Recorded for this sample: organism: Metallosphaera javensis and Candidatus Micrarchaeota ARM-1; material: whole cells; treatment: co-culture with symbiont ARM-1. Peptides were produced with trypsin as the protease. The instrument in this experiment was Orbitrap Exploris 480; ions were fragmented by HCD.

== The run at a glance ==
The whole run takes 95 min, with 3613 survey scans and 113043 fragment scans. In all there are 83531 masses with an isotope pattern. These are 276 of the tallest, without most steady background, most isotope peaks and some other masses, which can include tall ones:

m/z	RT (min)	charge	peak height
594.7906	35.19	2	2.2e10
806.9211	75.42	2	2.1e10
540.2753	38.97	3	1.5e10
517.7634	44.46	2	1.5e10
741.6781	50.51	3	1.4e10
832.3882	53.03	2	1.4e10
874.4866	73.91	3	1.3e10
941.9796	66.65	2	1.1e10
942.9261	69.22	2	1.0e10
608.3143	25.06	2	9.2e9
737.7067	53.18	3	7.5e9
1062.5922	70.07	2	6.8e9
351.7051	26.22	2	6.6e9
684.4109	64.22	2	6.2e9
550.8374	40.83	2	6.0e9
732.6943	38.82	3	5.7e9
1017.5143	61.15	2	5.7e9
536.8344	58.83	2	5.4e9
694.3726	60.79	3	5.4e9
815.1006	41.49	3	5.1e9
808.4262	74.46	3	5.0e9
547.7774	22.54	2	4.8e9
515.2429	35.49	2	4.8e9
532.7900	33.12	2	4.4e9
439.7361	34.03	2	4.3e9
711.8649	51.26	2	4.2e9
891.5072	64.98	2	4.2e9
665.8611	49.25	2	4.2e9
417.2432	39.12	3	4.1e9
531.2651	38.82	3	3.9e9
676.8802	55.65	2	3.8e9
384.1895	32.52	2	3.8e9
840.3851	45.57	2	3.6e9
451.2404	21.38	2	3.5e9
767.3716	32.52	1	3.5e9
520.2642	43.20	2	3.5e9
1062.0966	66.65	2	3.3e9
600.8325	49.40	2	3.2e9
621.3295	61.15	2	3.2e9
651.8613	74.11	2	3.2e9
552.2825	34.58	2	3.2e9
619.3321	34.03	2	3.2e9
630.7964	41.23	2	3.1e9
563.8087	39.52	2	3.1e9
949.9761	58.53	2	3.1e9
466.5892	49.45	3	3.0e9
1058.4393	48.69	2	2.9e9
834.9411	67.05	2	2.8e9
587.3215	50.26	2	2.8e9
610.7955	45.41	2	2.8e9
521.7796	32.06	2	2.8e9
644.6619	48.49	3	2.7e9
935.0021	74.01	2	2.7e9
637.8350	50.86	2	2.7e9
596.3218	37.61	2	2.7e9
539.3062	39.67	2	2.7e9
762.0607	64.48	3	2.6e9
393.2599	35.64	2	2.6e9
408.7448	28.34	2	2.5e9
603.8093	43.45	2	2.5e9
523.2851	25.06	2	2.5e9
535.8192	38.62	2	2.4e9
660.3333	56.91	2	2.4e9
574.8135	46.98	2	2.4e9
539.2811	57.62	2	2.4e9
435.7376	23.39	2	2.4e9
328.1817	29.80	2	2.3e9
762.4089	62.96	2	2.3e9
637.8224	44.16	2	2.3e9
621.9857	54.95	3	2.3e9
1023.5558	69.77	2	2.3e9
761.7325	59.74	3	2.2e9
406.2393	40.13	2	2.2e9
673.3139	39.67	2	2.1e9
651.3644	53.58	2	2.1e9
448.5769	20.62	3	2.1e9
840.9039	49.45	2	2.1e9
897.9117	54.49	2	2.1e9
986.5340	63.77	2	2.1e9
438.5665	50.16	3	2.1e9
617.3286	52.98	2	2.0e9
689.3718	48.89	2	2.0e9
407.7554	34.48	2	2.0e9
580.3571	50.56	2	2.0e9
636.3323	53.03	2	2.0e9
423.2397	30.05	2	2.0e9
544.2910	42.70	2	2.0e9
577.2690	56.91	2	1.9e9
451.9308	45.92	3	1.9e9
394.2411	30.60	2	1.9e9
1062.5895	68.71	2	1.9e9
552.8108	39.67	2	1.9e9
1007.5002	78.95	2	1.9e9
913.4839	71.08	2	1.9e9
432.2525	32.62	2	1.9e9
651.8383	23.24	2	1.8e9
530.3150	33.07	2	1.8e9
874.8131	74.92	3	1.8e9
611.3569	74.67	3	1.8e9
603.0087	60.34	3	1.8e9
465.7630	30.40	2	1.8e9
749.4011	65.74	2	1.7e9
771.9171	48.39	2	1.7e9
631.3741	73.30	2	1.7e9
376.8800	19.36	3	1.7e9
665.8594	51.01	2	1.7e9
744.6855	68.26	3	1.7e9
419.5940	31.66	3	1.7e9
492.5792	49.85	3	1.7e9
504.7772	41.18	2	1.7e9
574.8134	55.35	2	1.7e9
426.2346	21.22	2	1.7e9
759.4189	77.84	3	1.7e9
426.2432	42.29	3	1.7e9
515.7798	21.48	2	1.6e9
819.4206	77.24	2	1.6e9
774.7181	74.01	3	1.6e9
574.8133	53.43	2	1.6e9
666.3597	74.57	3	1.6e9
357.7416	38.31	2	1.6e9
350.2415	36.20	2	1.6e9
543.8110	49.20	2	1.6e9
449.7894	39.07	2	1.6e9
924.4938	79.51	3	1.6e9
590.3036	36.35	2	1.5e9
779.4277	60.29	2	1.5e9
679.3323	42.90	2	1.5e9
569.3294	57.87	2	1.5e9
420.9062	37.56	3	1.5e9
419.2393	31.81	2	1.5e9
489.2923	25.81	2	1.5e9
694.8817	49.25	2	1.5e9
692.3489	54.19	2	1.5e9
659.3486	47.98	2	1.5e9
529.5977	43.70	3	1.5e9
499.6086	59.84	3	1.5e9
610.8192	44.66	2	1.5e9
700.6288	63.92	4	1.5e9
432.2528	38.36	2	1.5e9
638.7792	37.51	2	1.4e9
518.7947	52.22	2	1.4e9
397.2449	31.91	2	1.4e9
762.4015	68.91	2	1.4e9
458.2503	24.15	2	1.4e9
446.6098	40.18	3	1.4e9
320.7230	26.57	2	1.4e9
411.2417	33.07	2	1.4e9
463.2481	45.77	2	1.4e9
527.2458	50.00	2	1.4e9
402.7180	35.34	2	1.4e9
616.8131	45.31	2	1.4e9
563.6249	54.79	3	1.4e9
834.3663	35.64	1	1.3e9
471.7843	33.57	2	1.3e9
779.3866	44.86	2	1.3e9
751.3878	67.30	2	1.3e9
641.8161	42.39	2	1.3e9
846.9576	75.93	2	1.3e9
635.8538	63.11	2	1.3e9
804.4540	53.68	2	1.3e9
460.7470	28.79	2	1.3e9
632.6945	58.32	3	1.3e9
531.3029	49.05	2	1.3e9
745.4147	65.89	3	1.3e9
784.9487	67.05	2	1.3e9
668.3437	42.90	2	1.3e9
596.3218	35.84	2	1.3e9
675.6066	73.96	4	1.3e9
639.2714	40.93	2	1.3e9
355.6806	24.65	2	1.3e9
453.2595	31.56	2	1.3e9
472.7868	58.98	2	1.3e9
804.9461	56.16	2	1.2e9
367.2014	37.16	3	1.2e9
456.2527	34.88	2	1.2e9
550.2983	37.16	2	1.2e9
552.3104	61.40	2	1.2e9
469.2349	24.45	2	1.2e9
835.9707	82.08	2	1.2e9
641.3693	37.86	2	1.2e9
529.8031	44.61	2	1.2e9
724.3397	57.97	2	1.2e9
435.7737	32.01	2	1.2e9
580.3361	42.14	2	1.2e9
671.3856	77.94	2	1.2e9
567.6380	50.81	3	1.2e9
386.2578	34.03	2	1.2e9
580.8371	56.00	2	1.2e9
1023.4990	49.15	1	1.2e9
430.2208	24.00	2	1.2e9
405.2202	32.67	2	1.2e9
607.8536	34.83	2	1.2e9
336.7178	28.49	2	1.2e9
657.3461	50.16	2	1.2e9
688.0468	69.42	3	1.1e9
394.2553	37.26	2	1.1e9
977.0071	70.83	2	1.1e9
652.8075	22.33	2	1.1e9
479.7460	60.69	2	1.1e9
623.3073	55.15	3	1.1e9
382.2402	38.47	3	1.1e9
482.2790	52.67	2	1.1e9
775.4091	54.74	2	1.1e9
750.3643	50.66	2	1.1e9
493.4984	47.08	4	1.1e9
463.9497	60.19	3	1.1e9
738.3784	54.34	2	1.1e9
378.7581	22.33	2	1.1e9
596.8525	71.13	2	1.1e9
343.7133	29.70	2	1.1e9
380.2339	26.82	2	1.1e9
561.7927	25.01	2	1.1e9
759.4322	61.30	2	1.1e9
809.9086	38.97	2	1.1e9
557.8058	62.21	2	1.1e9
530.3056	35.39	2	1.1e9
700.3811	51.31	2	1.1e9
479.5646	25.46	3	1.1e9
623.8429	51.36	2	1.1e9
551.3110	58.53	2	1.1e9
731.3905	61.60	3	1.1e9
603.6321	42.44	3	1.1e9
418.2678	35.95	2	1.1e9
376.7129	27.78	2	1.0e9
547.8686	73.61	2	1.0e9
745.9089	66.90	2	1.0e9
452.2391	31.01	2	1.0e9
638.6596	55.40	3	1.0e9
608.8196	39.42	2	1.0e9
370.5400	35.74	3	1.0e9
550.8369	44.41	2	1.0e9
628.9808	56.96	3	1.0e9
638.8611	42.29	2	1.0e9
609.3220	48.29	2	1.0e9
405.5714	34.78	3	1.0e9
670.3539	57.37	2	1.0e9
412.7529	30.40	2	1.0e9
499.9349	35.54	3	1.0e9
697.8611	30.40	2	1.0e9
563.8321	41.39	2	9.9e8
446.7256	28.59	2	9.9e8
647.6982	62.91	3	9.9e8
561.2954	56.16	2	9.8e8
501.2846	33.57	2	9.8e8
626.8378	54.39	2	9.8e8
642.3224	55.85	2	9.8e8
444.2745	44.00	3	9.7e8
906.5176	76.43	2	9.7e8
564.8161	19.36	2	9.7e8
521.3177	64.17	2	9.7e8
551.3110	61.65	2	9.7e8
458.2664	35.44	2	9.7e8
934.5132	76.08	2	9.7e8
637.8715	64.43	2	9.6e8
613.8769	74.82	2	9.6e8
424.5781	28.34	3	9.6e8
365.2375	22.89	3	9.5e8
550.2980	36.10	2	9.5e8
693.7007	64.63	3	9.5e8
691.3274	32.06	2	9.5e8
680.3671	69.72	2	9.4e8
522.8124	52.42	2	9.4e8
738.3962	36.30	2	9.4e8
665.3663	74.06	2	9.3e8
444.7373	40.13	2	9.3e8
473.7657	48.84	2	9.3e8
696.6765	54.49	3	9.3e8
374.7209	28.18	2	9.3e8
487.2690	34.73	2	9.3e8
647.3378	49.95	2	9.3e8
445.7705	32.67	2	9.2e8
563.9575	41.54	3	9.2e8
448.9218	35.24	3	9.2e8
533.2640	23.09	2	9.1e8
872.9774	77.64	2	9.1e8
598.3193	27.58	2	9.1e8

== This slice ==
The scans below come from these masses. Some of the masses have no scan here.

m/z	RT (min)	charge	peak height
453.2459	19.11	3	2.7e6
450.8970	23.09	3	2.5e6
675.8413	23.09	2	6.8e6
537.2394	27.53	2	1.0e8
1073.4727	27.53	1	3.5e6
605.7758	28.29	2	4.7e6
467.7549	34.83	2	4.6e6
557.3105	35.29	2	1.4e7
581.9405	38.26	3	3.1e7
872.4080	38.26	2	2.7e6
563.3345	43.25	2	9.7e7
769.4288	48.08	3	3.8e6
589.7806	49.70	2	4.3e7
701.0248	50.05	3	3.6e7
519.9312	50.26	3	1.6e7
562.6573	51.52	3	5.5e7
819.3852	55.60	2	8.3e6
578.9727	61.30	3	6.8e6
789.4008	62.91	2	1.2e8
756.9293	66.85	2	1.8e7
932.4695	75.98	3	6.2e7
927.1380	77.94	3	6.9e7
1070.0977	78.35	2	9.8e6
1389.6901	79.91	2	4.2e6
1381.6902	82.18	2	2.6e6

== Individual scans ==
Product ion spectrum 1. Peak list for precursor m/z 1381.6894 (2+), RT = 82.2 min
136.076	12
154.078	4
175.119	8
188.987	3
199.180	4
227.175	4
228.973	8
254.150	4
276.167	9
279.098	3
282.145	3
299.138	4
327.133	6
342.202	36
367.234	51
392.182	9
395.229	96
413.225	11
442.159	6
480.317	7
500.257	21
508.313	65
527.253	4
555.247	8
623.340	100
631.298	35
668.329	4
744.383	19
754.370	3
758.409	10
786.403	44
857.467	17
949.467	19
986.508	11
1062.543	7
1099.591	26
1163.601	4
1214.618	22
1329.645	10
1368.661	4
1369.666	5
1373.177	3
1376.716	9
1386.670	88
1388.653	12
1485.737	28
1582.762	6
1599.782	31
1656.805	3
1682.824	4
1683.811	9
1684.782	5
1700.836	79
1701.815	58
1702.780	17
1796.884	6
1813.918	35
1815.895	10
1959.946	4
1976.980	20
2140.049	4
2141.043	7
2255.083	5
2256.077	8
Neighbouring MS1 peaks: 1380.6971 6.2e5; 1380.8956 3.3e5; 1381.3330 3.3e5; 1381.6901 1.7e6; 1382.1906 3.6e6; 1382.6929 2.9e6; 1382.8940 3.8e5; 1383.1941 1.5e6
Matched peaks: 175.119 [y1+], 276.167 [y2+], 413.225 [y3+], 500.257 [y4+], 631.298 [y5+], 744.383 [y6+], 857.467 [y7+], 986.508 [y8+], 1099.591 [y9+], 1214.618 [y10+], 1329.645 [y11+], 1386.670 [y12+], 1485.737 [y13+], 1599.782 [y14+], 1700.836 [y15+], 1813.918 [y16+], 1976.980 [y17+], 2140.049 [y18+], 2255.083 [y19+], 282.145 [b3+], 395.229 [b4+], 508.313 [b5+], 623.340 [b6+], 786.403 [b7+], 949.467 [b8+], 1062.543 [b9+], 1163.601 [b10+], 1376.716 [b12+], 1368.661 [y12-H2O+], 1582.762 [y14-NH3+], 1682.824 [y15-H2O+], 1683.811 [y15-NH3+], 1796.884 [y16-NH3+], 1959.946 [y17-NH3+], 254.150 [a3+], 367.234 [a4+], 480.317 [a5+], 758.409 [a7+], 1373.177 [parent-NH3++], 199.180 [int(II-CO)], 227.175 [int(II)], 279.098 [int(DY)], 299.138 [int(YY-CO)], 327.133 [int(YY)], 342.202 [int(ILD)], 392.182 [int(LDY)], 442.159 [int(DYY)], 555.247 [int(LDYY)], 136.076 [immonium Y], 1369.666 [y12-H2O+ iso1], 2141.043 [y18+ iso1], 2256.077 [y19+ iso1]
Best match: (-17.03)-QGIILDYYITNVGDDLELIMSHTR (confidence 0.99)

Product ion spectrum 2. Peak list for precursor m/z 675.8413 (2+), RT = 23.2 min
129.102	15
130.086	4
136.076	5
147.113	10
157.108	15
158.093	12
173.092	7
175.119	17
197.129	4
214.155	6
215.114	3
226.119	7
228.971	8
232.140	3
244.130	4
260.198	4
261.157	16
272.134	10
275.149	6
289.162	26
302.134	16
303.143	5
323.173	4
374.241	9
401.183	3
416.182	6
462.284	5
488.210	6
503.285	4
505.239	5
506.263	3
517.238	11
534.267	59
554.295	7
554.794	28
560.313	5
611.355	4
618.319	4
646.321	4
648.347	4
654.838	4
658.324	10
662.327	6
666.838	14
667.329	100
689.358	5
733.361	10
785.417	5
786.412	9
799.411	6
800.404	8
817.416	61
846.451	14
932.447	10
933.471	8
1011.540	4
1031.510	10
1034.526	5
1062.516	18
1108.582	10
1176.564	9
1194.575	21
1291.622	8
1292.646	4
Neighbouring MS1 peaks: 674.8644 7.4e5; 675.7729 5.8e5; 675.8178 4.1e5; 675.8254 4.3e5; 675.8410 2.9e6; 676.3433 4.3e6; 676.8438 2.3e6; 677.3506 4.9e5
Matched peaks: 175.119 [y1+], 232.140 [y2+], 289.162 [y3+], 505.239 [y5+], 618.319 [y6+], 689.358 [y7+], 817.416 [y8+], 932.447 [y9+], 1031.510 [y10+], 1194.575 [y11+], 534.267 [b4+], 662.327 [b5+], 733.361 [b6+], 846.451 [b7+], 933.471 [b8+], 1062.516 [b9+], 1176.564 [b11+], 157.108 [y1-H2O+], 158.093 [y1-NH3+], 215.114 [y2-NH3+], 272.134 [y3-NH3+], 401.183 [y4-NH3+], 488.210 [y5-NH3+], 799.411 [y8-H2O+], 303.143 [b2-NH3+], 517.238 [b4-NH3+], 1034.526 [a9+], 666.838 [parent-H2O++], 667.329 [parent-NH3++], 136.076 [immonium Y]
Best match: RYVDQAISEGGR (confidence 0.99)

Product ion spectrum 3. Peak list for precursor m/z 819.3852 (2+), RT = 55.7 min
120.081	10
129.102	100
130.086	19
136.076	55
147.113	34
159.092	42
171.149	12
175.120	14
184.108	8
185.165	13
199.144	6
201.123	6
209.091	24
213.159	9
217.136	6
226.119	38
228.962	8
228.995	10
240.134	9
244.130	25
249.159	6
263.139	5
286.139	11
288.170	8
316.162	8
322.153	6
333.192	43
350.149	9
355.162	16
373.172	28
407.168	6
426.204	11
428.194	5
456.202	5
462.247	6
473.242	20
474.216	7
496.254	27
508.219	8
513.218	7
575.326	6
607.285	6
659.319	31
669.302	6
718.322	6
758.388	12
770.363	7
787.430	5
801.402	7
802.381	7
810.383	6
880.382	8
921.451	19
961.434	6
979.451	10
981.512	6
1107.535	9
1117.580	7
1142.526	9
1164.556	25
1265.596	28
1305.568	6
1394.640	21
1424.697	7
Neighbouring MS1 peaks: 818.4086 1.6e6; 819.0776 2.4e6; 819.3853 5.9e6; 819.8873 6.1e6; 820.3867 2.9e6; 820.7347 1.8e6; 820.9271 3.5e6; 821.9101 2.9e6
Matched peaks: 147.113 [y1+], 333.192 [y2+], 496.254 [y3+], 659.319 [y4+], 758.388 [y5+], 921.451 [y6+], 1107.535 [y7+], 1164.556 [y8+], 1265.596 [y9+], 1394.640 [y10+], 244.130 [b2+], 373.172 [b3+], 474.216 [b4+], 880.382 [b7+], 979.451 [b8+], 1142.526 [b9+], 1305.568 [b10+], 129.102 [y1-H2O+], 130.086 [y1-NH3+], 316.162 [y2-NH3+], 226.119 [b2-H2O+], 355.162 [b3-H2O+], 961.434 [b8-H2O+], 810.383 [parent-H2O++], 263.139 [int(YV)], 322.153 [int(WY-CO)], 350.149 [int(WY)], 407.168 [int(GWY)], 426.204 [int(YVY)], 508.219 [int(TGWY)], 136.076 [immonium Y], 159.092 [immonium W]
Best match: DKETGWYVYYWK (confidence 0.99)

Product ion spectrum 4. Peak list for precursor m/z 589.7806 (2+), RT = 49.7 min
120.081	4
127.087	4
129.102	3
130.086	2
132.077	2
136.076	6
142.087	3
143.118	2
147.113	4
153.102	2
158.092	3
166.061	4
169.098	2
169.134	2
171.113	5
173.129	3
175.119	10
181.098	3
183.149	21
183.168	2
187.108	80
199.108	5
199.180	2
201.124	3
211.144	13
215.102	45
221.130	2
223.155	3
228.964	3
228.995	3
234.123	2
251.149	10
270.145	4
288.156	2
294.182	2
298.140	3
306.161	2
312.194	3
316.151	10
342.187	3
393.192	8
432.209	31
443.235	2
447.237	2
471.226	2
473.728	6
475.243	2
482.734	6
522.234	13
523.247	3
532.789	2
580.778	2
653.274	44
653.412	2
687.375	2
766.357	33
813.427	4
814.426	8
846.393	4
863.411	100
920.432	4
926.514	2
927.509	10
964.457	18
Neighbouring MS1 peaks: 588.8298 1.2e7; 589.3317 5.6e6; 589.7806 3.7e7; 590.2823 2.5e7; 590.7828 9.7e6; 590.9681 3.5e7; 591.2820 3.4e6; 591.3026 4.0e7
Matched peaks: 175.119 [y1+], 306.161 [y2+], 393.192 [y3+], 522.234 [y4+], 653.274 [y5+], 766.357 [y6+], 863.411 [y7+], 432.209 [y7++], 964.457 [y8+], 482.734 [y8++], 215.102 [b2+], 316.151 [b3+], 158.092 [y1-NH3+], 473.728 [y8-H2O++], 298.140 [b3-H2O+], 187.108 [a2+], 288.156 [a3+], 580.778 [parent-H2O++], 171.113 [int(TP-CO)], 173.129 [int(VT-CO)], 181.098 [int(TP-H2O)], 183.149 [int(PL-CO)], 199.108 [int(TP)], 201.124 [int(VT)], 211.144 [int(PL)], 294.182 [int(TPL-H2O)], 312.194 [int(TPL)], 342.187 [int(PLM)], 443.235 [int(TPLM)], 471.226 [int(PLME)]
Best match: DVTPLMESMR (confidence 0.99)

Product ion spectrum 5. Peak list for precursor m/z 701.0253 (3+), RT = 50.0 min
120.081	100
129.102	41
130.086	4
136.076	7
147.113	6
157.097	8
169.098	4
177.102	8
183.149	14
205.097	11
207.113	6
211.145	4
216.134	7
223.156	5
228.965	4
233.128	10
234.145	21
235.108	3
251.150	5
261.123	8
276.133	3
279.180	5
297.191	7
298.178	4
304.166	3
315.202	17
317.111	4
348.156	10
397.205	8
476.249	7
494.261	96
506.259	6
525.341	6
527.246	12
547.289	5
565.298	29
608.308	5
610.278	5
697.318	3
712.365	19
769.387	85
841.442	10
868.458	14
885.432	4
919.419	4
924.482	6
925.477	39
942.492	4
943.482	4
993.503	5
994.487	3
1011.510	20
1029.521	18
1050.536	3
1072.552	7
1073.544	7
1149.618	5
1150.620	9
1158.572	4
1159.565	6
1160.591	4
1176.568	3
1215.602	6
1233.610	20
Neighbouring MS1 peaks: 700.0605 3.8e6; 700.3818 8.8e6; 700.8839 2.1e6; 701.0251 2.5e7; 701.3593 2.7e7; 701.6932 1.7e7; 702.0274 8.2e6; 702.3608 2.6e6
Matched peaks: 147.113 [y1+], 234.145 [y2+], 397.205 [y3+], 494.261 [y4+], 565.298 [y5+], 712.365 [y6+], 769.387 [y7+], 868.458 [y8+], 925.477 [y9+], 1072.552 [y10+], 216.134 [b2+], 315.202 [b3+], 525.341 [b5+], 841.442 [b8+], 942.492 [b9+], 1029.521 [b10+], 1233.610 [b12+], 129.102 [y1-H2O+], 130.086 [y1-NH3+], 476.249 [y4-H2O+], 547.289 [y5-H2O+], 297.191 [b3-H2O+], 298.178 [b3-NH3+], 924.482 [b9-H2O+], 1011.510 [b10-H2O+], 506.259 [b10-H2O++], 1158.572 [b11-H2O+], 1215.602 [b12-H2O+], 608.308 [b12-H2O++], 157.097 [int(GV)], 169.098 [int(AP)], 177.102 [int(FG-CO)], 183.149 [int(PL-CO)], 205.097 [int(FG)], 207.113 [int(SF-CO)], 211.145 [int(PL)], 233.128 [int(PY-CO)], 235.108 [int(SF)], 261.123 [int(PY)], 276.133 [int(GFA)], 304.166 [int(FGV)], 317.111 [int(SND)], 348.156 [int(PYS)], 527.246 [int(PLSND)], 120.081 [immonium F], 136.076 [immonium Y], 1159.565 [b11-H2O+ iso1]
Best match: KSVPLSNDTSFGVGFAPYSK (confidence 0.99)

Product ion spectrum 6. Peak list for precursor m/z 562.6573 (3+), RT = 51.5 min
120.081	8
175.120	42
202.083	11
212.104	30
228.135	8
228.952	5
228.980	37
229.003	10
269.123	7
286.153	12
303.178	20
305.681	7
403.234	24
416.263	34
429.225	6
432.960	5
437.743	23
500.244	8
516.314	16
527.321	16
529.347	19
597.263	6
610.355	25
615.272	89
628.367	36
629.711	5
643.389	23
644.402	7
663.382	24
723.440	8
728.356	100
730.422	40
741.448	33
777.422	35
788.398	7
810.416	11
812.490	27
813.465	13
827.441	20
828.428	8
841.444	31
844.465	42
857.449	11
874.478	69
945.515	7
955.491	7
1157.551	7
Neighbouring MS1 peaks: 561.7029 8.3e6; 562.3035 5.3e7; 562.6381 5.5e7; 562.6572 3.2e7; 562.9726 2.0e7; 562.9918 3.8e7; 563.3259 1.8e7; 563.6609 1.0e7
Matched peaks: 175.120 [y1+], 403.234 [y3+], 516.314 [y4+], 663.382 [y5+], 777.422 [y6+], 874.478 [y7+], 437.743 [y7++], 945.515 [y8+], 527.321 [b5+], 628.367 [b6+], 741.448 [b7+], 812.490 [b8+], 286.153 [y2-H2O+], 857.449 [y7-NH3+], 429.225 [y7-NH3++], 610.355 [b6-H2O+], 305.681 [b6-H2O++], 723.440 [b7-H2O+], 212.104 [int(PN)], 120.081 [immonium F]
Best match: K(+14.02)ELAATLAPNFIVER (confidence 0.65); alternatively KE(+14.02)LAATLAPNFIVER (confidence 0.20)

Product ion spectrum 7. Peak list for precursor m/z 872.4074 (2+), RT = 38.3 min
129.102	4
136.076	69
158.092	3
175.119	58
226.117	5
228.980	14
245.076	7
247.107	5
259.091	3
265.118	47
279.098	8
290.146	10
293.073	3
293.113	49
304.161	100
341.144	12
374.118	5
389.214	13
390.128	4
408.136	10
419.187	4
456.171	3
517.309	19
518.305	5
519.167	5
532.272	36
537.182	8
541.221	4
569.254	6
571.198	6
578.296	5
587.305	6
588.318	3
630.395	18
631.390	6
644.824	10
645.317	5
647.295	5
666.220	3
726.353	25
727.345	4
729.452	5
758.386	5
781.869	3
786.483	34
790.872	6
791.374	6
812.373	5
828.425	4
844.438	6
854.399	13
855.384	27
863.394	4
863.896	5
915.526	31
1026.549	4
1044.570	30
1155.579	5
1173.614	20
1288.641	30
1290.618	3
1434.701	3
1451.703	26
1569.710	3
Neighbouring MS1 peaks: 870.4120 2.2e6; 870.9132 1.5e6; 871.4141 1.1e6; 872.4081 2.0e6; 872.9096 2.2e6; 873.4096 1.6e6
Matched peaks: 175.119 [y1+], 290.146 [y2+], 389.214 [y3+], 517.309 [y4+], 630.395 [y5+], 729.452 [y6+], 786.483 [y7+], 915.526 [y8+], 1044.570 [y9+], 1173.614 [y10+], 587.305 [y10++], 1288.641 [y11+], 644.824 [y11++], 1451.703 [y12+], 726.353 [y12++], 790.872 [y13++], 293.113 [b2+], 456.171 [b3+], 571.198 [b4+], 1569.710 [b13+], 158.092 [y1-NH3+], 1026.549 [y9-H2O+], 578.296 [y10-H2O++], 781.869 [y13-H2O++], 265.118 [a2+], 863.394 [parent-H2O++], 863.896 [parent-NH3++], 245.076 [int(DE)], 259.091 [int(EE)], 279.098 [int(YD)], 374.118 [int(DEE)], 537.182 [int(EYDE)], 136.076 [immonium Y], 791.374 [y13++ iso1]
Best match: YEYDEEEGVIKVDR (confidence 0.99)

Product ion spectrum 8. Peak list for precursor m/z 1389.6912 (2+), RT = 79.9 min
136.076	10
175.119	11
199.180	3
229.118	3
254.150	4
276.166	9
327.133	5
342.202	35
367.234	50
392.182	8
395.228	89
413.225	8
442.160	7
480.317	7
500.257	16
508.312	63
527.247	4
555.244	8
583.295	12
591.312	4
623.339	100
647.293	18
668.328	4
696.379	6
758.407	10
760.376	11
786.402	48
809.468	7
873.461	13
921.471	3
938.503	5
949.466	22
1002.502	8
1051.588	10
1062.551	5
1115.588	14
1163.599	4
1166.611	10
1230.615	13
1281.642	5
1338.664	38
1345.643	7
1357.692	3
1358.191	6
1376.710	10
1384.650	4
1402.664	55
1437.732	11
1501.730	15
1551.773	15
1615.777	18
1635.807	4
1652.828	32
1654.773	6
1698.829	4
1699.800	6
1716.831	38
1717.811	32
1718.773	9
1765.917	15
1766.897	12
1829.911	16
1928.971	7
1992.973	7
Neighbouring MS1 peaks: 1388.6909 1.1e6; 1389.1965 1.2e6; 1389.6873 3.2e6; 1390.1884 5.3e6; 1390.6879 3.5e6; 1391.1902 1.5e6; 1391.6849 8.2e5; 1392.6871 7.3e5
Against scan 1, this peptide measures about 16.00 Da heavier. The peaks in common include that scan's b8+, b9+, b10+, b12+, y1+, y2+, y3+ and y4+. Shifted by that mass: that scan's y5+ to 647.293, y6+ to 760.376, y7+ to 873.461, y8+ to 1002.502, y9+ to 1115.588.
Matched peaks: 175.119 [y1+], 276.166 [y2+], 413.225 [y3+], 500.257 [y4+], 647.293 [y5+], 760.376 [y6+], 873.461 [y7+], 1002.502 [y8+], 1115.588 [y9+], 1230.615 [y10+], 1345.643 [y11+], 1402.664 [y12+], 1501.730 [y13+], 1615.777 [y14+], 1716.831 [y15+], 1829.911 [y16+], 1992.973 [y17+], 395.228 [b4+], 508.312 [b5+], 623.339 [b6+], 786.402 [b7+], 949.466 [b8+], 1062.551 [b9+], 1163.599 [b10+], 1376.710 [b12+], 583.295 [y5-CH4SO+], 696.379 [y6-CH4SO+], 809.468 [y7-CH4SO+], 938.503 [y8-CH4SO+], 1051.588 [y9-CH4SO+], 1166.611 [y10-CH4SO+], 1281.642 [y11-CH4SO+], 1338.664 [y12-CH4SO+], 1384.650 [y12-H2O+], 1437.732 [y13-CH4SO+], 1551.773 [y14-CH4SO+], 1652.828 [y15-CH4SO+], 1699.800 [y15-NH3+], 1765.917 [y16-CH4SO+], 1928.971 [y17-CH4SO+], 254.150 [a3+], 367.234 [a4+], 480.317 [a5+], 758.407 [a7+], 921.471 [a8+], 1357.692 [parent-CH4SO++], 229.118 [int(LD)], 327.133 [int(YY)], 342.202 [int(ILD)], 392.182 [int(LDY)], 442.160 [int(DYY)], 555.244 [int(LDYY)], 136.076 [immonium Y], 1358.191 [parent-CH4SO++ iso1]
Best match: (-17.03)-QGIILDYYITNVGDDLELIM(+15.99)SHTR (confidence 0.99)

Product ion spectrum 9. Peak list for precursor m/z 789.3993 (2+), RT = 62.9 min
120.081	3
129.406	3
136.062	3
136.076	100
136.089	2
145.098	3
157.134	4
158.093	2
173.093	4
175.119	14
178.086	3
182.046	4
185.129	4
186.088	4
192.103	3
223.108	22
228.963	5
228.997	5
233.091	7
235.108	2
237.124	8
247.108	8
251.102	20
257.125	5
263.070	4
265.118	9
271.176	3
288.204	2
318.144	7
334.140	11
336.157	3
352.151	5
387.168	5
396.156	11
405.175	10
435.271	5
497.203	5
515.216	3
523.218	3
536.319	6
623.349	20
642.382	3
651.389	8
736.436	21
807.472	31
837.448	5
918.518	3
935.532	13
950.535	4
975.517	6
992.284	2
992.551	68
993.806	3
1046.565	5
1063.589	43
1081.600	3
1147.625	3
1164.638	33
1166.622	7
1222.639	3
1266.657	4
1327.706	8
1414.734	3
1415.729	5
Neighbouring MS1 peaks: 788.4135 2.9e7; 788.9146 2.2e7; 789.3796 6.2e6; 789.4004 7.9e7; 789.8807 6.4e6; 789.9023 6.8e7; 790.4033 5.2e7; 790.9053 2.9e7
Matched peaks: 175.119 [y1+], 288.204 [y2+], 435.271 [y3+], 536.319 [y4+], 623.349 [y5+], 736.436 [y6+], 807.472 [y7+], 935.532 [y8+], 992.551 [y9+], 1063.589 [y10+], 1164.638 [y11+], 1327.706 [y12+], 1414.734 [y13+], 251.102 [b2+], 515.216 [b4+], 158.093 [y1-NH3+], 271.176 [y2-NH3+], 1046.565 [y10-NH3+], 233.091 [b2-H2O+], 396.156 [b3-H2O+], 497.203 [b4-H2O+], 223.108 [a2+], 145.098 [int(TA-CO)], 157.134 [int(AL-CO)], 173.093 [int(TA)], 185.129 [int(AL)], 186.088 [int(GQ)], 237.124 [int(YT-CO)], 247.108 [int(YT-H2O)], 257.125 [int(AGQ)], 265.118 [int(YT)], 318.144 [int(YTA-H2O)], 334.140 [int(SYT-H2O)], 336.157 [int(YTA)], 352.151 [int(SYT)], 120.081 [immonium F], 136.076 [immonium Y], 1415.729 [y13+ iso1]
Best match: YSYTAGQALSTFLR (confidence 0.99)

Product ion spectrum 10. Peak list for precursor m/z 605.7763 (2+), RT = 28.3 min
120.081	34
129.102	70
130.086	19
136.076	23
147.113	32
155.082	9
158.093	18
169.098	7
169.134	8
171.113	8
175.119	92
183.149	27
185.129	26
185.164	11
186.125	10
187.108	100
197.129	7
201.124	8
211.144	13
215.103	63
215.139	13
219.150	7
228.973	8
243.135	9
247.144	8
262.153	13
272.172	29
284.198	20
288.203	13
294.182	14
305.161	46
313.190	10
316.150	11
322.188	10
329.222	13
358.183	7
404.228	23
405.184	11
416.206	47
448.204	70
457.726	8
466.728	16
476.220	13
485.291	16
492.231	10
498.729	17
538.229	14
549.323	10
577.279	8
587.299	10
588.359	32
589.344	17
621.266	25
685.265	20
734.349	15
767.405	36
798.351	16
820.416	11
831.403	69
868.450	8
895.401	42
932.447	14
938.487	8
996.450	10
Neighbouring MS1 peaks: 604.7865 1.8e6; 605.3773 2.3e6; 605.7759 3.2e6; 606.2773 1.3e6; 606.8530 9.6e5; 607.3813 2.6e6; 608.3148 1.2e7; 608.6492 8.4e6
Against scan 4, the neutral mass is about 31.99 Da heavier. Shared peaks include that scan's b2+, b3+ and y1+. Moved by the same mass, divided by the ion's charge: that scan's y5+ to 685.265, y6+ to 798.351, y7+ to 895.401, y7++ to 448.204, y8+ to 996.450.
Matched peaks: 175.119 [y1+], 538.229 [y4+], 685.265 [y5+], 798.351 [y6+], 895.401 [y7+], 448.204 [y7++], 996.450 [y8+], 498.729 [y8++], 215.103 [b2+], 316.150 [b3+], 158.093 [y1-NH3+], 621.266 [y5-CH4SO+], 734.349 [y6-CH4SO+], 831.403 [y7-CH4SO+], 416.206 [y7-CH4SO++], 932.447 [y8-CH4SO+], 466.728 [y8-CH4SO++], 187.108 [a2+], 358.183 [int(PLM(+15.99))]
Best match: DVTPLM(+15.99)ESM(+15.99)R (confidence 0.99)

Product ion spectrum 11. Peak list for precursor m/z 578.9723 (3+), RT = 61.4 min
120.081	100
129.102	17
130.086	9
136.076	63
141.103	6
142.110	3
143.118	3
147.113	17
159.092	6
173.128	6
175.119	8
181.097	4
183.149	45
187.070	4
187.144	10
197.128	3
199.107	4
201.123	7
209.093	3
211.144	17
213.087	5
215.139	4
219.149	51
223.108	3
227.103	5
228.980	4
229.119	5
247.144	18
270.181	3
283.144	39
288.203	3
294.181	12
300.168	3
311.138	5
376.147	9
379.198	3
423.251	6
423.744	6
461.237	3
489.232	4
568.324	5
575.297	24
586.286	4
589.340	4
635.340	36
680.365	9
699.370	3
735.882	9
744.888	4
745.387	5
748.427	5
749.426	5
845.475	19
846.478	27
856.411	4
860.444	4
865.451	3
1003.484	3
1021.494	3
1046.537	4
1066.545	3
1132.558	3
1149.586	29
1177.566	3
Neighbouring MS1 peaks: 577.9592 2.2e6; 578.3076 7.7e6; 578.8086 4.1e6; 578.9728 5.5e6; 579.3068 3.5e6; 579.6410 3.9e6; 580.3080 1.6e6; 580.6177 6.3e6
Matched peaks: 147.113 [y1+], 294.181 [y2+], 1149.586 [y9+], 575.297 [y9++], 680.365 [y11++], 744.888 [y12++], 247.144 [b2+], 129.102 [y1-H2O+], 130.086 [y1-NH3+], 1132.558 [y9-NH3+], 735.882 [y12-H2O++], 219.149 [a2+], 120.081 [immonium F], 159.092 [immonium W], 745.387 [y12++ iso1]
Best match: FVEPIPGRVEWMFK (confidence 0.90)

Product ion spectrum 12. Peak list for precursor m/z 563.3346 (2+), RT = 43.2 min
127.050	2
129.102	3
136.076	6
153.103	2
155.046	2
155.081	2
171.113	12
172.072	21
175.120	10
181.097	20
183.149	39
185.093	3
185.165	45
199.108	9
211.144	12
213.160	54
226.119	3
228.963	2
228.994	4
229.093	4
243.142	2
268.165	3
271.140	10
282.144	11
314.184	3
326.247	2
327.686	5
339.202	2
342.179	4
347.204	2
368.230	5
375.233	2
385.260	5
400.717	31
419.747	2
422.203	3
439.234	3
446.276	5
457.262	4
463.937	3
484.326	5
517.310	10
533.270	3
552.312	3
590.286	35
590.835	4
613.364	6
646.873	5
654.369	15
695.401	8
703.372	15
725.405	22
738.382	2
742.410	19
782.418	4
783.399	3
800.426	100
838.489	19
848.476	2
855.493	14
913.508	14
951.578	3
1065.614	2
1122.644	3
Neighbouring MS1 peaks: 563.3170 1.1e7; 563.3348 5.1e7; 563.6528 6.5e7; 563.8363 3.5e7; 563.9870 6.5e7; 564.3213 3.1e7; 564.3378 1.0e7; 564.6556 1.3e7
Matched peaks: 175.120 [y1+], 347.204 [y3+], 533.270 [y5+], 590.286 [y6+], 703.372 [y7+], 800.426 [y8+], 400.717 [y8++], 913.508 [y9+], 457.262 [y9++], 213.160 [b2+], 326.247 [b3+], 782.418 [y8-H2O+], 783.399 [y8-NH3+], 185.165 [a2+], 171.113 [int(IG)], 183.149 [int(IP-CO)], 211.144 [int(IP)], 268.165 [int(PIG)]
Best match: VIIPIGGEATR (confidence 0.98)

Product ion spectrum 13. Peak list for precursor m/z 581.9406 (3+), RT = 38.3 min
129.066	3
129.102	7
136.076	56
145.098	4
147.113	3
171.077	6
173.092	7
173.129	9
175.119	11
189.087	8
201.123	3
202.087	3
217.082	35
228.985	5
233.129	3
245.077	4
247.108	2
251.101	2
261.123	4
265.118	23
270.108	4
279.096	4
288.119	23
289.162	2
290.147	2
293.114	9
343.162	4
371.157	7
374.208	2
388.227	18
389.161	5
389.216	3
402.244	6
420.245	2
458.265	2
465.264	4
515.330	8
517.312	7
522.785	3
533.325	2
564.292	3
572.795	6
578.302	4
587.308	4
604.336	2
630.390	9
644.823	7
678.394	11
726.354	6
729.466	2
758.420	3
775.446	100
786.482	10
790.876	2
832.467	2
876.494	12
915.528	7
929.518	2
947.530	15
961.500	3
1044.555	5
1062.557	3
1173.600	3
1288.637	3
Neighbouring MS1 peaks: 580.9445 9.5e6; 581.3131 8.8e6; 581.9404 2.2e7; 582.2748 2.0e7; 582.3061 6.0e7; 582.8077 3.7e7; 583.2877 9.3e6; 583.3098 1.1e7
The same neutral mass as scan 7, at another charge and at about the same time. The peaks in common include that scan's y8+, y9+, y10+, y10++, y11+, y11++, y12++ and y13++.
Matched peaks: 175.119 [y1+], 290.147 [y2+], 389.216 [y3+], 517.312 [y4+], 630.390 [y5+], 729.466 [y6+], 786.482 [y7+], 915.528 [y8+], 458.265 [y8++], 1044.555 [y9+], 522.785 [y9++], 1173.600 [y10+], 587.308 [y10++], 1288.637 [y11+], 644.823 [y11++], 726.354 [y12++], 790.876 [y13++], 293.114 [b2+], 578.302 [y10-H2O++], 265.118 [a2+], 136.076 [immonium Y]
Best match: YEYDEEEGVIKVDR (confidence 0.99)

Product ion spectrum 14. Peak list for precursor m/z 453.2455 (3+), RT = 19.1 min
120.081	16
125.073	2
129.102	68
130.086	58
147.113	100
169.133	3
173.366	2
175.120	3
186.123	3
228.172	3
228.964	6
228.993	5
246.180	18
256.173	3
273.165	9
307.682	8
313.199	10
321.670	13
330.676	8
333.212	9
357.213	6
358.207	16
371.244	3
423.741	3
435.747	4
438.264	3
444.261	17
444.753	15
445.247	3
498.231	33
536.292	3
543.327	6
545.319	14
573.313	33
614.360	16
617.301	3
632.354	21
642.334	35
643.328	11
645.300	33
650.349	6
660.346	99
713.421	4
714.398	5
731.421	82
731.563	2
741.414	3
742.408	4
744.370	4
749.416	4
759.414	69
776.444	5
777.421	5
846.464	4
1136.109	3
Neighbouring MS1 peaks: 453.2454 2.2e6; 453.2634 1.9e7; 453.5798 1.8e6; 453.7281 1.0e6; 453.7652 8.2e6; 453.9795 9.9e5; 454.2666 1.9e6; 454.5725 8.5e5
Matched peaks: 147.113 [y1+], 358.207 [y3+], 543.327 [y5+], 614.360 [y6+], 307.682 [y6++], 713.421 [y7+], 357.213 [y7++], 498.231 [b4+], 645.300 [b5+], 744.370 [b6+], 129.102 [y1-H2O+], 130.086 [y1-NH3+], 617.301 [a5+], 120.081 [immonium F]
Best match: REPDFVAGKPNK (confidence 0.99)
Likely co-fragmented peptide: RVGPYSVK, 2+, precursor 453.26. Ions: 246.180 [y2+], 313.199 [b3+], 333.212 [y3+], 573.313 [b5+], 650.349 [y6+], 660.346 [b6+], 749.416 [y7+], 759.414 [b7+]

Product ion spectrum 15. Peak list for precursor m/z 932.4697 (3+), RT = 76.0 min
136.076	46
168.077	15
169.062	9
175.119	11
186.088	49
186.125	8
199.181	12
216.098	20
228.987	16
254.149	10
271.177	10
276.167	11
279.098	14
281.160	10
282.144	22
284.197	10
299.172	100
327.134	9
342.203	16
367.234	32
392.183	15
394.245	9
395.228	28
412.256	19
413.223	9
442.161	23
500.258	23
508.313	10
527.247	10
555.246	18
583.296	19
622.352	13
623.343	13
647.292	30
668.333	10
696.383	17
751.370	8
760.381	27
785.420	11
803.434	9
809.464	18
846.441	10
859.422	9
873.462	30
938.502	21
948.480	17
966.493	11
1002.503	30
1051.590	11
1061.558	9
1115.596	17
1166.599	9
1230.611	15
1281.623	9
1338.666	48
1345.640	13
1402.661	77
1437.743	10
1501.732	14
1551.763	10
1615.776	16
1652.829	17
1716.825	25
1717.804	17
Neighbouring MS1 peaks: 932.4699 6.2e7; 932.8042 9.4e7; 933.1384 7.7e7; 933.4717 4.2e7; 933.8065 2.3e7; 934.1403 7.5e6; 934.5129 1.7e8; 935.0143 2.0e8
Against scan 8, the neutral mass is about 17.02 Da heavier. Recurring here: scan 8's y8+, y9+, y10+, y11+, y12+, y13+, y14+ and y15+. Moved by the same mass: that scan's b4+ to 412.256, b7+ to 803.434, b8+ to 966.493.
Matched peaks: 175.119 [y1+], 276.167 [y2+], 413.223 [y3+], 500.258 [y4+], 647.292 [y5+], 760.381 [y6+], 873.462 [y7+], 1002.503 [y8+], 1115.596 [y9+], 1230.611 [y10+], 1345.640 [y11+], 1402.661 [y12+], 1501.732 [y13+], 751.370 [y13++], 1615.776 [y14+], 1716.825 [y15+], 186.088 [b2+], 299.172 [b3+], 412.256 [b4+], 803.434 [b7+], 966.493 [b8+], 583.296 [y5-CH4SO+], 696.383 [y6-CH4SO+], 809.464 [y7-CH4SO+], 1051.590 [y9-CH4SO+], 1338.666 [y12-CH4SO+], 1437.743 [y13-CH4SO+], 1652.829 [y15-CH4SO+], 168.077 [b2-H2O+], 169.062 [b2-NH3+], 281.160 [b3-H2O+], 282.144 [b3-NH3+], 394.245 [b4-H2O+], 395.228 [b4-NH3+], 508.313 [b5-NH3+], 622.352 [b6-H2O+], 623.343 [b6-NH3+], 785.420 [b7-H2O+], 948.480 [b8-H2O+], 1061.558 [b9-H2O+], 271.177 [a3+], 938.502 [a8+], 216.098 [int(TN)], 279.098 [int(DY)], 284.197 [int(GII)], 327.134 [int(YY)], 342.203 [int(ILD)], 392.183 [int(LDY)], 442.161 [int(DYY)], 555.246 [int(LDYY)], 136.076 [immonium Y]
Best match: QGIILDYYITNVGDDLELIM(+15.99)SHTR (confidence 0.99)

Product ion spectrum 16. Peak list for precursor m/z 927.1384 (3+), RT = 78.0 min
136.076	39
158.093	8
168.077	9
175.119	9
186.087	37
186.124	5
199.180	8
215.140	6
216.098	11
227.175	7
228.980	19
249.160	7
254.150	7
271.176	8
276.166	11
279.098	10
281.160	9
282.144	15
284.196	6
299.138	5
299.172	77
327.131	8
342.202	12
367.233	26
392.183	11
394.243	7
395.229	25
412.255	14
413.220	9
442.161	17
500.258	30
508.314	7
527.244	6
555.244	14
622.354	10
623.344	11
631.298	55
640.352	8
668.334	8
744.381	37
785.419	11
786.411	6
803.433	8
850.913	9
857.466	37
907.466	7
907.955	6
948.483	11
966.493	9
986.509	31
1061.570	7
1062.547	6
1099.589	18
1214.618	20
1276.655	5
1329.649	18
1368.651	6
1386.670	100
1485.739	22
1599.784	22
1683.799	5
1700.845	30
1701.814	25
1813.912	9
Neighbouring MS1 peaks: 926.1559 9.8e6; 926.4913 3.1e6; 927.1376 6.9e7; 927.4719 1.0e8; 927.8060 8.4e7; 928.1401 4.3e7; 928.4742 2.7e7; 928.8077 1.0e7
Relative to scan 15, this peptide measures about 15.99 Da lighter. The peaks in common include that scan's b2+, b3+, b4+, b7+, b8+, y1+, y2+ and y4+. Shifted by that mass: that scan's y5+ to 631.298, y6+ to 744.381, y7+ to 857.466, y8+ to 986.509, y9+ to 1099.589.
Matched peaks: 175.119 [y1+], 276.166 [y2+], 500.258 [y4+], 631.298 [y5+], 744.381 [y6+], 857.466 [y7+], 986.509 [y8+], 1099.589 [y9+], 1214.618 [y10+], 1329.649 [y11+], 1386.670 [y12+], 1485.739 [y13+], 1599.784 [y14+], 850.913 [y15++], 1813.912 [y16+], 907.466 [y16++], 186.087 [b2+], 299.172 [b3+], 412.255 [b4+], 803.433 [b7+], 966.493 [b8+], 1368.651 [y12-H2O+], 1683.799 [y15-NH3+], 168.077 [b2-H2O+], 281.160 [b3-H2O+], 282.144 [b3-NH3+], 394.243 [b4-H2O+], 395.229 [b4-NH3+], 508.314 [b5-NH3+], 622.354 [b6-H2O+], 623.344 [b6-NH3+], 785.419 [b7-H2O+], 786.411 [b7-NH3+], 948.483 [b8-H2O+], 1061.570 [b9-H2O+], 1062.547 [b9-NH3+], 1276.655 [b11-H2O+], 158.093 [a2+], 271.176 [a3+], 199.180 [int(II-CO)], 215.140 [int(IT)], 216.098 [int(TN)], 227.175 [int(II)], 279.098 [int(DY)], 284.196 [int(GII)], 342.202 [int(ILD)], 392.183 [int(LDY)], 442.161 [int(DYY)], 555.244 [int(LDYY)], 136.076 [immonium Y]
Best match: QGIILDYYITNVGDDLELIMSHTR (confidence 0.99)

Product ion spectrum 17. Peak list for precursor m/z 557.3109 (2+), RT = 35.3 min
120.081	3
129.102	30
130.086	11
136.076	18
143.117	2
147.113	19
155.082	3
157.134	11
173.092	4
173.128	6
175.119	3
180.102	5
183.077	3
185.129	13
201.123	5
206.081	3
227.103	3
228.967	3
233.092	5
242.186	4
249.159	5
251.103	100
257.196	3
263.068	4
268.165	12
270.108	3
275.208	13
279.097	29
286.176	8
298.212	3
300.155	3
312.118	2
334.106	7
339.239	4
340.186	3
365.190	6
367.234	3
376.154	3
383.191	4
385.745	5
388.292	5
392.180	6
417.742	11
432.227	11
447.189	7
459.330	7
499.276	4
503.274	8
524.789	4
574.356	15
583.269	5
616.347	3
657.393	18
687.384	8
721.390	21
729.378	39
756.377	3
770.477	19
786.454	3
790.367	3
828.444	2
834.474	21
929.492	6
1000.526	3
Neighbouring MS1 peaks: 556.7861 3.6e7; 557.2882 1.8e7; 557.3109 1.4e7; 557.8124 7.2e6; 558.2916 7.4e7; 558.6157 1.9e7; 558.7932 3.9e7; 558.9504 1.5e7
Matched peaks: 147.113 [y1+], 729.378 [y6+], 365.190 [y6++], 828.444 [y7+], 929.492 [y8+], 1000.526 [y9+], 185.129 [b2+], 286.176 [b3+], 129.102 [y1-H2O+], 130.086 [y1-NH3+], 268.165 [b3-H2O+], 367.234 [b4-H2O+], 834.474 [b8-H2O+], 157.134 [a2+], 340.186 [int(PEL)], 583.269 [int(PELQD)]
Best match: IATVPELQDK (confidence 0.99)

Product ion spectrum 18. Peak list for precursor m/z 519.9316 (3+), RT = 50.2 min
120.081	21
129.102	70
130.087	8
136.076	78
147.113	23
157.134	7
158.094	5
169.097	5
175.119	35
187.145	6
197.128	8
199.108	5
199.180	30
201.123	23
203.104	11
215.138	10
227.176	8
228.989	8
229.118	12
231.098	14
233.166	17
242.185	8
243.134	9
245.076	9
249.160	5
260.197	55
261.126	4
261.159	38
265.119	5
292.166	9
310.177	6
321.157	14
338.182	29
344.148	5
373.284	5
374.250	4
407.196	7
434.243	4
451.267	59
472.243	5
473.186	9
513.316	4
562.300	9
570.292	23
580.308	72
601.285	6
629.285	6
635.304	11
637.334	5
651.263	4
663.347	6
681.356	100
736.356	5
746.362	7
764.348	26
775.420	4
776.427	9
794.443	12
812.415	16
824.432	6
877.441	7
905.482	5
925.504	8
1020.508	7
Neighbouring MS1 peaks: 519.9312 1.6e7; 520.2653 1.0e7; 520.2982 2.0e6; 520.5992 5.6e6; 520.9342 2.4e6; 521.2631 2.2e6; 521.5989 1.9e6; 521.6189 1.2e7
Matched peaks: 175.119 [y1+], 338.182 [y2+], 451.267 [y3+], 580.308 [y4+], 681.356 [y5+], 794.443 [y6+], 292.166 [b2+], 407.196 [b3+], 635.304 [b5+], 764.348 [b6+], 158.094 [y1-NH3+], 321.157 [y2-NH3+], 434.243 [y3-NH3+], 562.300 [y4-H2O+], 663.347 [y5-H2O+], 776.427 [y6-H2O+], 905.482 [y7-H2O+], 1020.508 [y8-H2O+], 736.356 [a6+], 187.145 [int(LT-CO)], 197.128 [int(LT-H2O)], 201.123 [int(DL-CO)], 203.104 [int(TE-CO)], 215.138 [int(LT)], 229.118 [int(DL)], 231.098 [int(TE)], 243.134 [int(EL)], 245.076 [int(DE)], 344.148 [int(DLD)], 472.243 [int(KDLD)], 473.186 [int(DLDE)], 136.076 [immonium Y]
Best match: YKDLDELTEIYR (confidence 0.98)

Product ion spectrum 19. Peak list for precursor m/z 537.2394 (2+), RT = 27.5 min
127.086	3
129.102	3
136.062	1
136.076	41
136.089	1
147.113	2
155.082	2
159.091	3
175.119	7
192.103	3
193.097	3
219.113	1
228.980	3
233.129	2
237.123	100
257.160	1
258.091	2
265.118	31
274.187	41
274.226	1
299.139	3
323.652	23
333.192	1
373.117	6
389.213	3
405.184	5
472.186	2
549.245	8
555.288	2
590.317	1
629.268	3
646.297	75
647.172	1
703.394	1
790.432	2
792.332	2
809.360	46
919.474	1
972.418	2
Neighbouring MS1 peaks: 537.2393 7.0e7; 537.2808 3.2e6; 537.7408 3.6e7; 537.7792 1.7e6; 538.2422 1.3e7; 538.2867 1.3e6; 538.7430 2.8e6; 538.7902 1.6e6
Matched peaks: 175.119 [y1+], 274.187 [y2+], 389.213 [y3+], 549.245 [y4+], 646.297 [y5+], 323.652 [y5++], 809.360 [y6+], 405.184 [y6++], 972.418 [y7+], 265.118 [b2+], 257.160 [y2-NH3+], 629.268 [y5-NH3+], 792.332 [y6-NH3+], 237.123 [a2+], 258.091 [int(PC(+57.02))], 373.117 [int(PC(+57.02)D)], 472.186 [int(PC(+57.02)DV)], 136.076 [immonium Y]
Best match: TYYPC(+57.02)DVR (confidence 0.99)

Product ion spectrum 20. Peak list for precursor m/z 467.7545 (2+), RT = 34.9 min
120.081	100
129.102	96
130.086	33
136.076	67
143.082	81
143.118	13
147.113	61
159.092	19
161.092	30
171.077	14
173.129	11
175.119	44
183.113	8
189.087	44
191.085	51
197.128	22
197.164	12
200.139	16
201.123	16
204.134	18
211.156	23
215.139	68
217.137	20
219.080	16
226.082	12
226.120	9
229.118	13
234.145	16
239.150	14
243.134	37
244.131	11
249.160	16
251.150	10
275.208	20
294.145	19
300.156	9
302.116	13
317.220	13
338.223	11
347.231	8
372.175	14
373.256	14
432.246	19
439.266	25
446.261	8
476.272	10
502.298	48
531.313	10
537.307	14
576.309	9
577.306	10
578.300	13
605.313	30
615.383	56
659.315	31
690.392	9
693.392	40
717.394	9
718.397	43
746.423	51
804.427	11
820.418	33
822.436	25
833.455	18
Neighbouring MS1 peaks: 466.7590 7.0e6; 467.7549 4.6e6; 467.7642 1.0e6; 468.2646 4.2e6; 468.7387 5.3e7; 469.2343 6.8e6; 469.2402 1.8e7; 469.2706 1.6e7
Matched peaks: 175.119 [y1+], 373.256 [y3+], 502.298 [y4+], 615.383 [y5+], 746.423 [y6+], 833.455 [y7+], 189.087 [b2+], 171.077 [b2-H2O+], 302.116 [b3-H2O+], 161.092 [a2+]
Best match: TSMIEVVR (confidence 0.99)

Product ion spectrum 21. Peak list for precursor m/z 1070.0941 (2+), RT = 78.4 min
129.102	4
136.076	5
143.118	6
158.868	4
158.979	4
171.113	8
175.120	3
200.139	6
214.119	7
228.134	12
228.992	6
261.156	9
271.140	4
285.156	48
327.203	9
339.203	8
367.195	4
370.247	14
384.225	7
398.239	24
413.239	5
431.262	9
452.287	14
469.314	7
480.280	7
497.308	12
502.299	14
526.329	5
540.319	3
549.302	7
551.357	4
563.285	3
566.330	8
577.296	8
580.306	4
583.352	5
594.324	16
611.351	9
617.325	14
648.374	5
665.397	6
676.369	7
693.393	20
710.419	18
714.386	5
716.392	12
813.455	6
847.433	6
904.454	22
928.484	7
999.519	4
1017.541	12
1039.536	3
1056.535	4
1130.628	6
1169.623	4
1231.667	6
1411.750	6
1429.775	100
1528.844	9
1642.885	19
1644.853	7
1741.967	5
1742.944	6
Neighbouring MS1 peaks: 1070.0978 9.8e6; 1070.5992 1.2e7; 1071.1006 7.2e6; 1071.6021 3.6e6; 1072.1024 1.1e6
Matched peaks: 261.156 [y3+], 431.262 [y5+], 502.299 [y6+], 617.325 [y7+], 716.392 [y8+], 847.433 [y9+], 904.454 [y10+], 1017.541 [y11+], 1130.628 [y12+], 1231.667 [y13+], 1429.775 [y15+], 1528.844 [y16+], 1642.885 [y17+], 1741.967 [y18+], 171.113 [b2+], 285.156 [b3+], 398.239 [b4+], 497.308 [b5+], 611.351 [b6+], 710.419 [b7+], 129.102 [y1-H2O+], 999.519 [y11-H2O+], 1411.750 [y15-H2O+], 480.280 [b5-NH3+], 594.324 [b6-NH3+], 693.393 [b7-NH3+], 143.118 [a2+], 370.247 [a4+], 469.314 [a5+], 583.352 [a6+], 200.139 [int(LN-CO)], 214.119 [int(VN)], 228.134 [int(LN)], 327.203 [int(NLV)], 413.239 [int(PTTL)]
Best match: GLNLVNVPTTLLGMVDAGIGGK (confidence 0.99)

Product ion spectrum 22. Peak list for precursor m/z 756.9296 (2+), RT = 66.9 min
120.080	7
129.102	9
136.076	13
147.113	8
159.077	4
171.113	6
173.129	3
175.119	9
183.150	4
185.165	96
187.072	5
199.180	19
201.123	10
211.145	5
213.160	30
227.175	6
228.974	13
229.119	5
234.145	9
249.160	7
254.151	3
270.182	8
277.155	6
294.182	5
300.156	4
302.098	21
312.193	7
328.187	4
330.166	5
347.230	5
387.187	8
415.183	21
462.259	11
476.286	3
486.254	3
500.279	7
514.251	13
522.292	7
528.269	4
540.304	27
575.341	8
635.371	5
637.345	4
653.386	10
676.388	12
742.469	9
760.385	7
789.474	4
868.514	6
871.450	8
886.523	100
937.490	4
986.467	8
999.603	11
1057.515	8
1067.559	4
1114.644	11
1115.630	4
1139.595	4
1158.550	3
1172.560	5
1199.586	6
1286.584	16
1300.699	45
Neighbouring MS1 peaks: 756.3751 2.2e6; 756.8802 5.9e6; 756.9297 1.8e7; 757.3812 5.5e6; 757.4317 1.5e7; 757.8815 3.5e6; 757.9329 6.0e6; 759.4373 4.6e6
Matched peaks: none made
Best match: none found

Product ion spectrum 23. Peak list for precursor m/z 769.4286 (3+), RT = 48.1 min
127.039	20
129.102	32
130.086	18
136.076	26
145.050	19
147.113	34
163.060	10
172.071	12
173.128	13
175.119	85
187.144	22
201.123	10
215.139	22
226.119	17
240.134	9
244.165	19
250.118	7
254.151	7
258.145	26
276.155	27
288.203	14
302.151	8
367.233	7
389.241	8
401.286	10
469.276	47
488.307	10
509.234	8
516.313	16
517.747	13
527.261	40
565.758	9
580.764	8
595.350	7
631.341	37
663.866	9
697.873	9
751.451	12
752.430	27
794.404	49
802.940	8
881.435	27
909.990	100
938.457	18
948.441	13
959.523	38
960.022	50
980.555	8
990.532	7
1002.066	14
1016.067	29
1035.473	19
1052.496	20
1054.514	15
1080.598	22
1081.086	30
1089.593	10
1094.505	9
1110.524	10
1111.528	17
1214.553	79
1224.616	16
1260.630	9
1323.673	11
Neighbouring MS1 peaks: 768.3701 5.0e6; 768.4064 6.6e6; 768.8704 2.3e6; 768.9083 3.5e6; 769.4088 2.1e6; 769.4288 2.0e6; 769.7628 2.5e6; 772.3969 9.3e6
Matched peaks: 147.113 [y1+], 276.155 [y2+], 389.241 [y3+], 488.307 [y4+], 663.866 [y11++], 980.555 [b9+], 697.873 [b12++], 802.940 [b14++], 909.990 [b16++], 959.523 [b17++], 1016.067 [b18++], 129.102 [y1-H2O+], 130.086 [y1-NH3+], 258.145 [y2-H2O+], 960.022 [b17++ iso1]
Best match: LGNRPLLSEEREPLVDVIEK (confidence 0.90)

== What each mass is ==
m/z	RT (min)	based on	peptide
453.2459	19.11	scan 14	REPDFVAGKPNK
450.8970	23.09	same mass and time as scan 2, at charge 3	RYVDQAISEGGR
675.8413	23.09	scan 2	RYVDQAISEGGR
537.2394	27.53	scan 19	TYYPC(+57.02)DVR
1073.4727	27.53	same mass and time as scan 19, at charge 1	TYYPC(+57.02)DVR
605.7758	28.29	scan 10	DVTPLM(+15.99)ESM(+15.99)R
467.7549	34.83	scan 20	TSMIEVVR
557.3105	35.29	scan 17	IATVPELQDK
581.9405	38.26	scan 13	YEYDEEEGVIKVDR
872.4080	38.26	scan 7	YEYDEEEGVIKVDR
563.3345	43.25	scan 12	VIIPIGGEATR
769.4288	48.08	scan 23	LGNRPLLSEEREPLVDVIEK
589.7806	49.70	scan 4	DVTPLMESMR
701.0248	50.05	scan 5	KSVPLSNDTSFGVGFAPYSK
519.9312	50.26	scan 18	YKDLDELTEIYR
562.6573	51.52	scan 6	K(+14.02)ELAATLAPNFIVER (site uncertain)
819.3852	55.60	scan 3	DKETGWYVYYWK
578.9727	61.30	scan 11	FVEPIPGRVEWMFK
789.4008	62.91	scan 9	YSYTAGQALSTFLR
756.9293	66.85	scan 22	unlabelled
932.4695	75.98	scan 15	QGIILDYYITNVGDDLELIM(+15.99)SHTR
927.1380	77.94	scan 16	QGIILDYYITNVGDDLELIMSHTR
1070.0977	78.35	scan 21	GLNLVNVPTTLLGMVDAGIGGK
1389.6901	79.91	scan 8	(-17.03)-QGIILDYYITNVGDDLELIM(+15.99)SHTR
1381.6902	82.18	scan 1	(-17.03)-QGIILDYYITNVGDDLELIMSHTR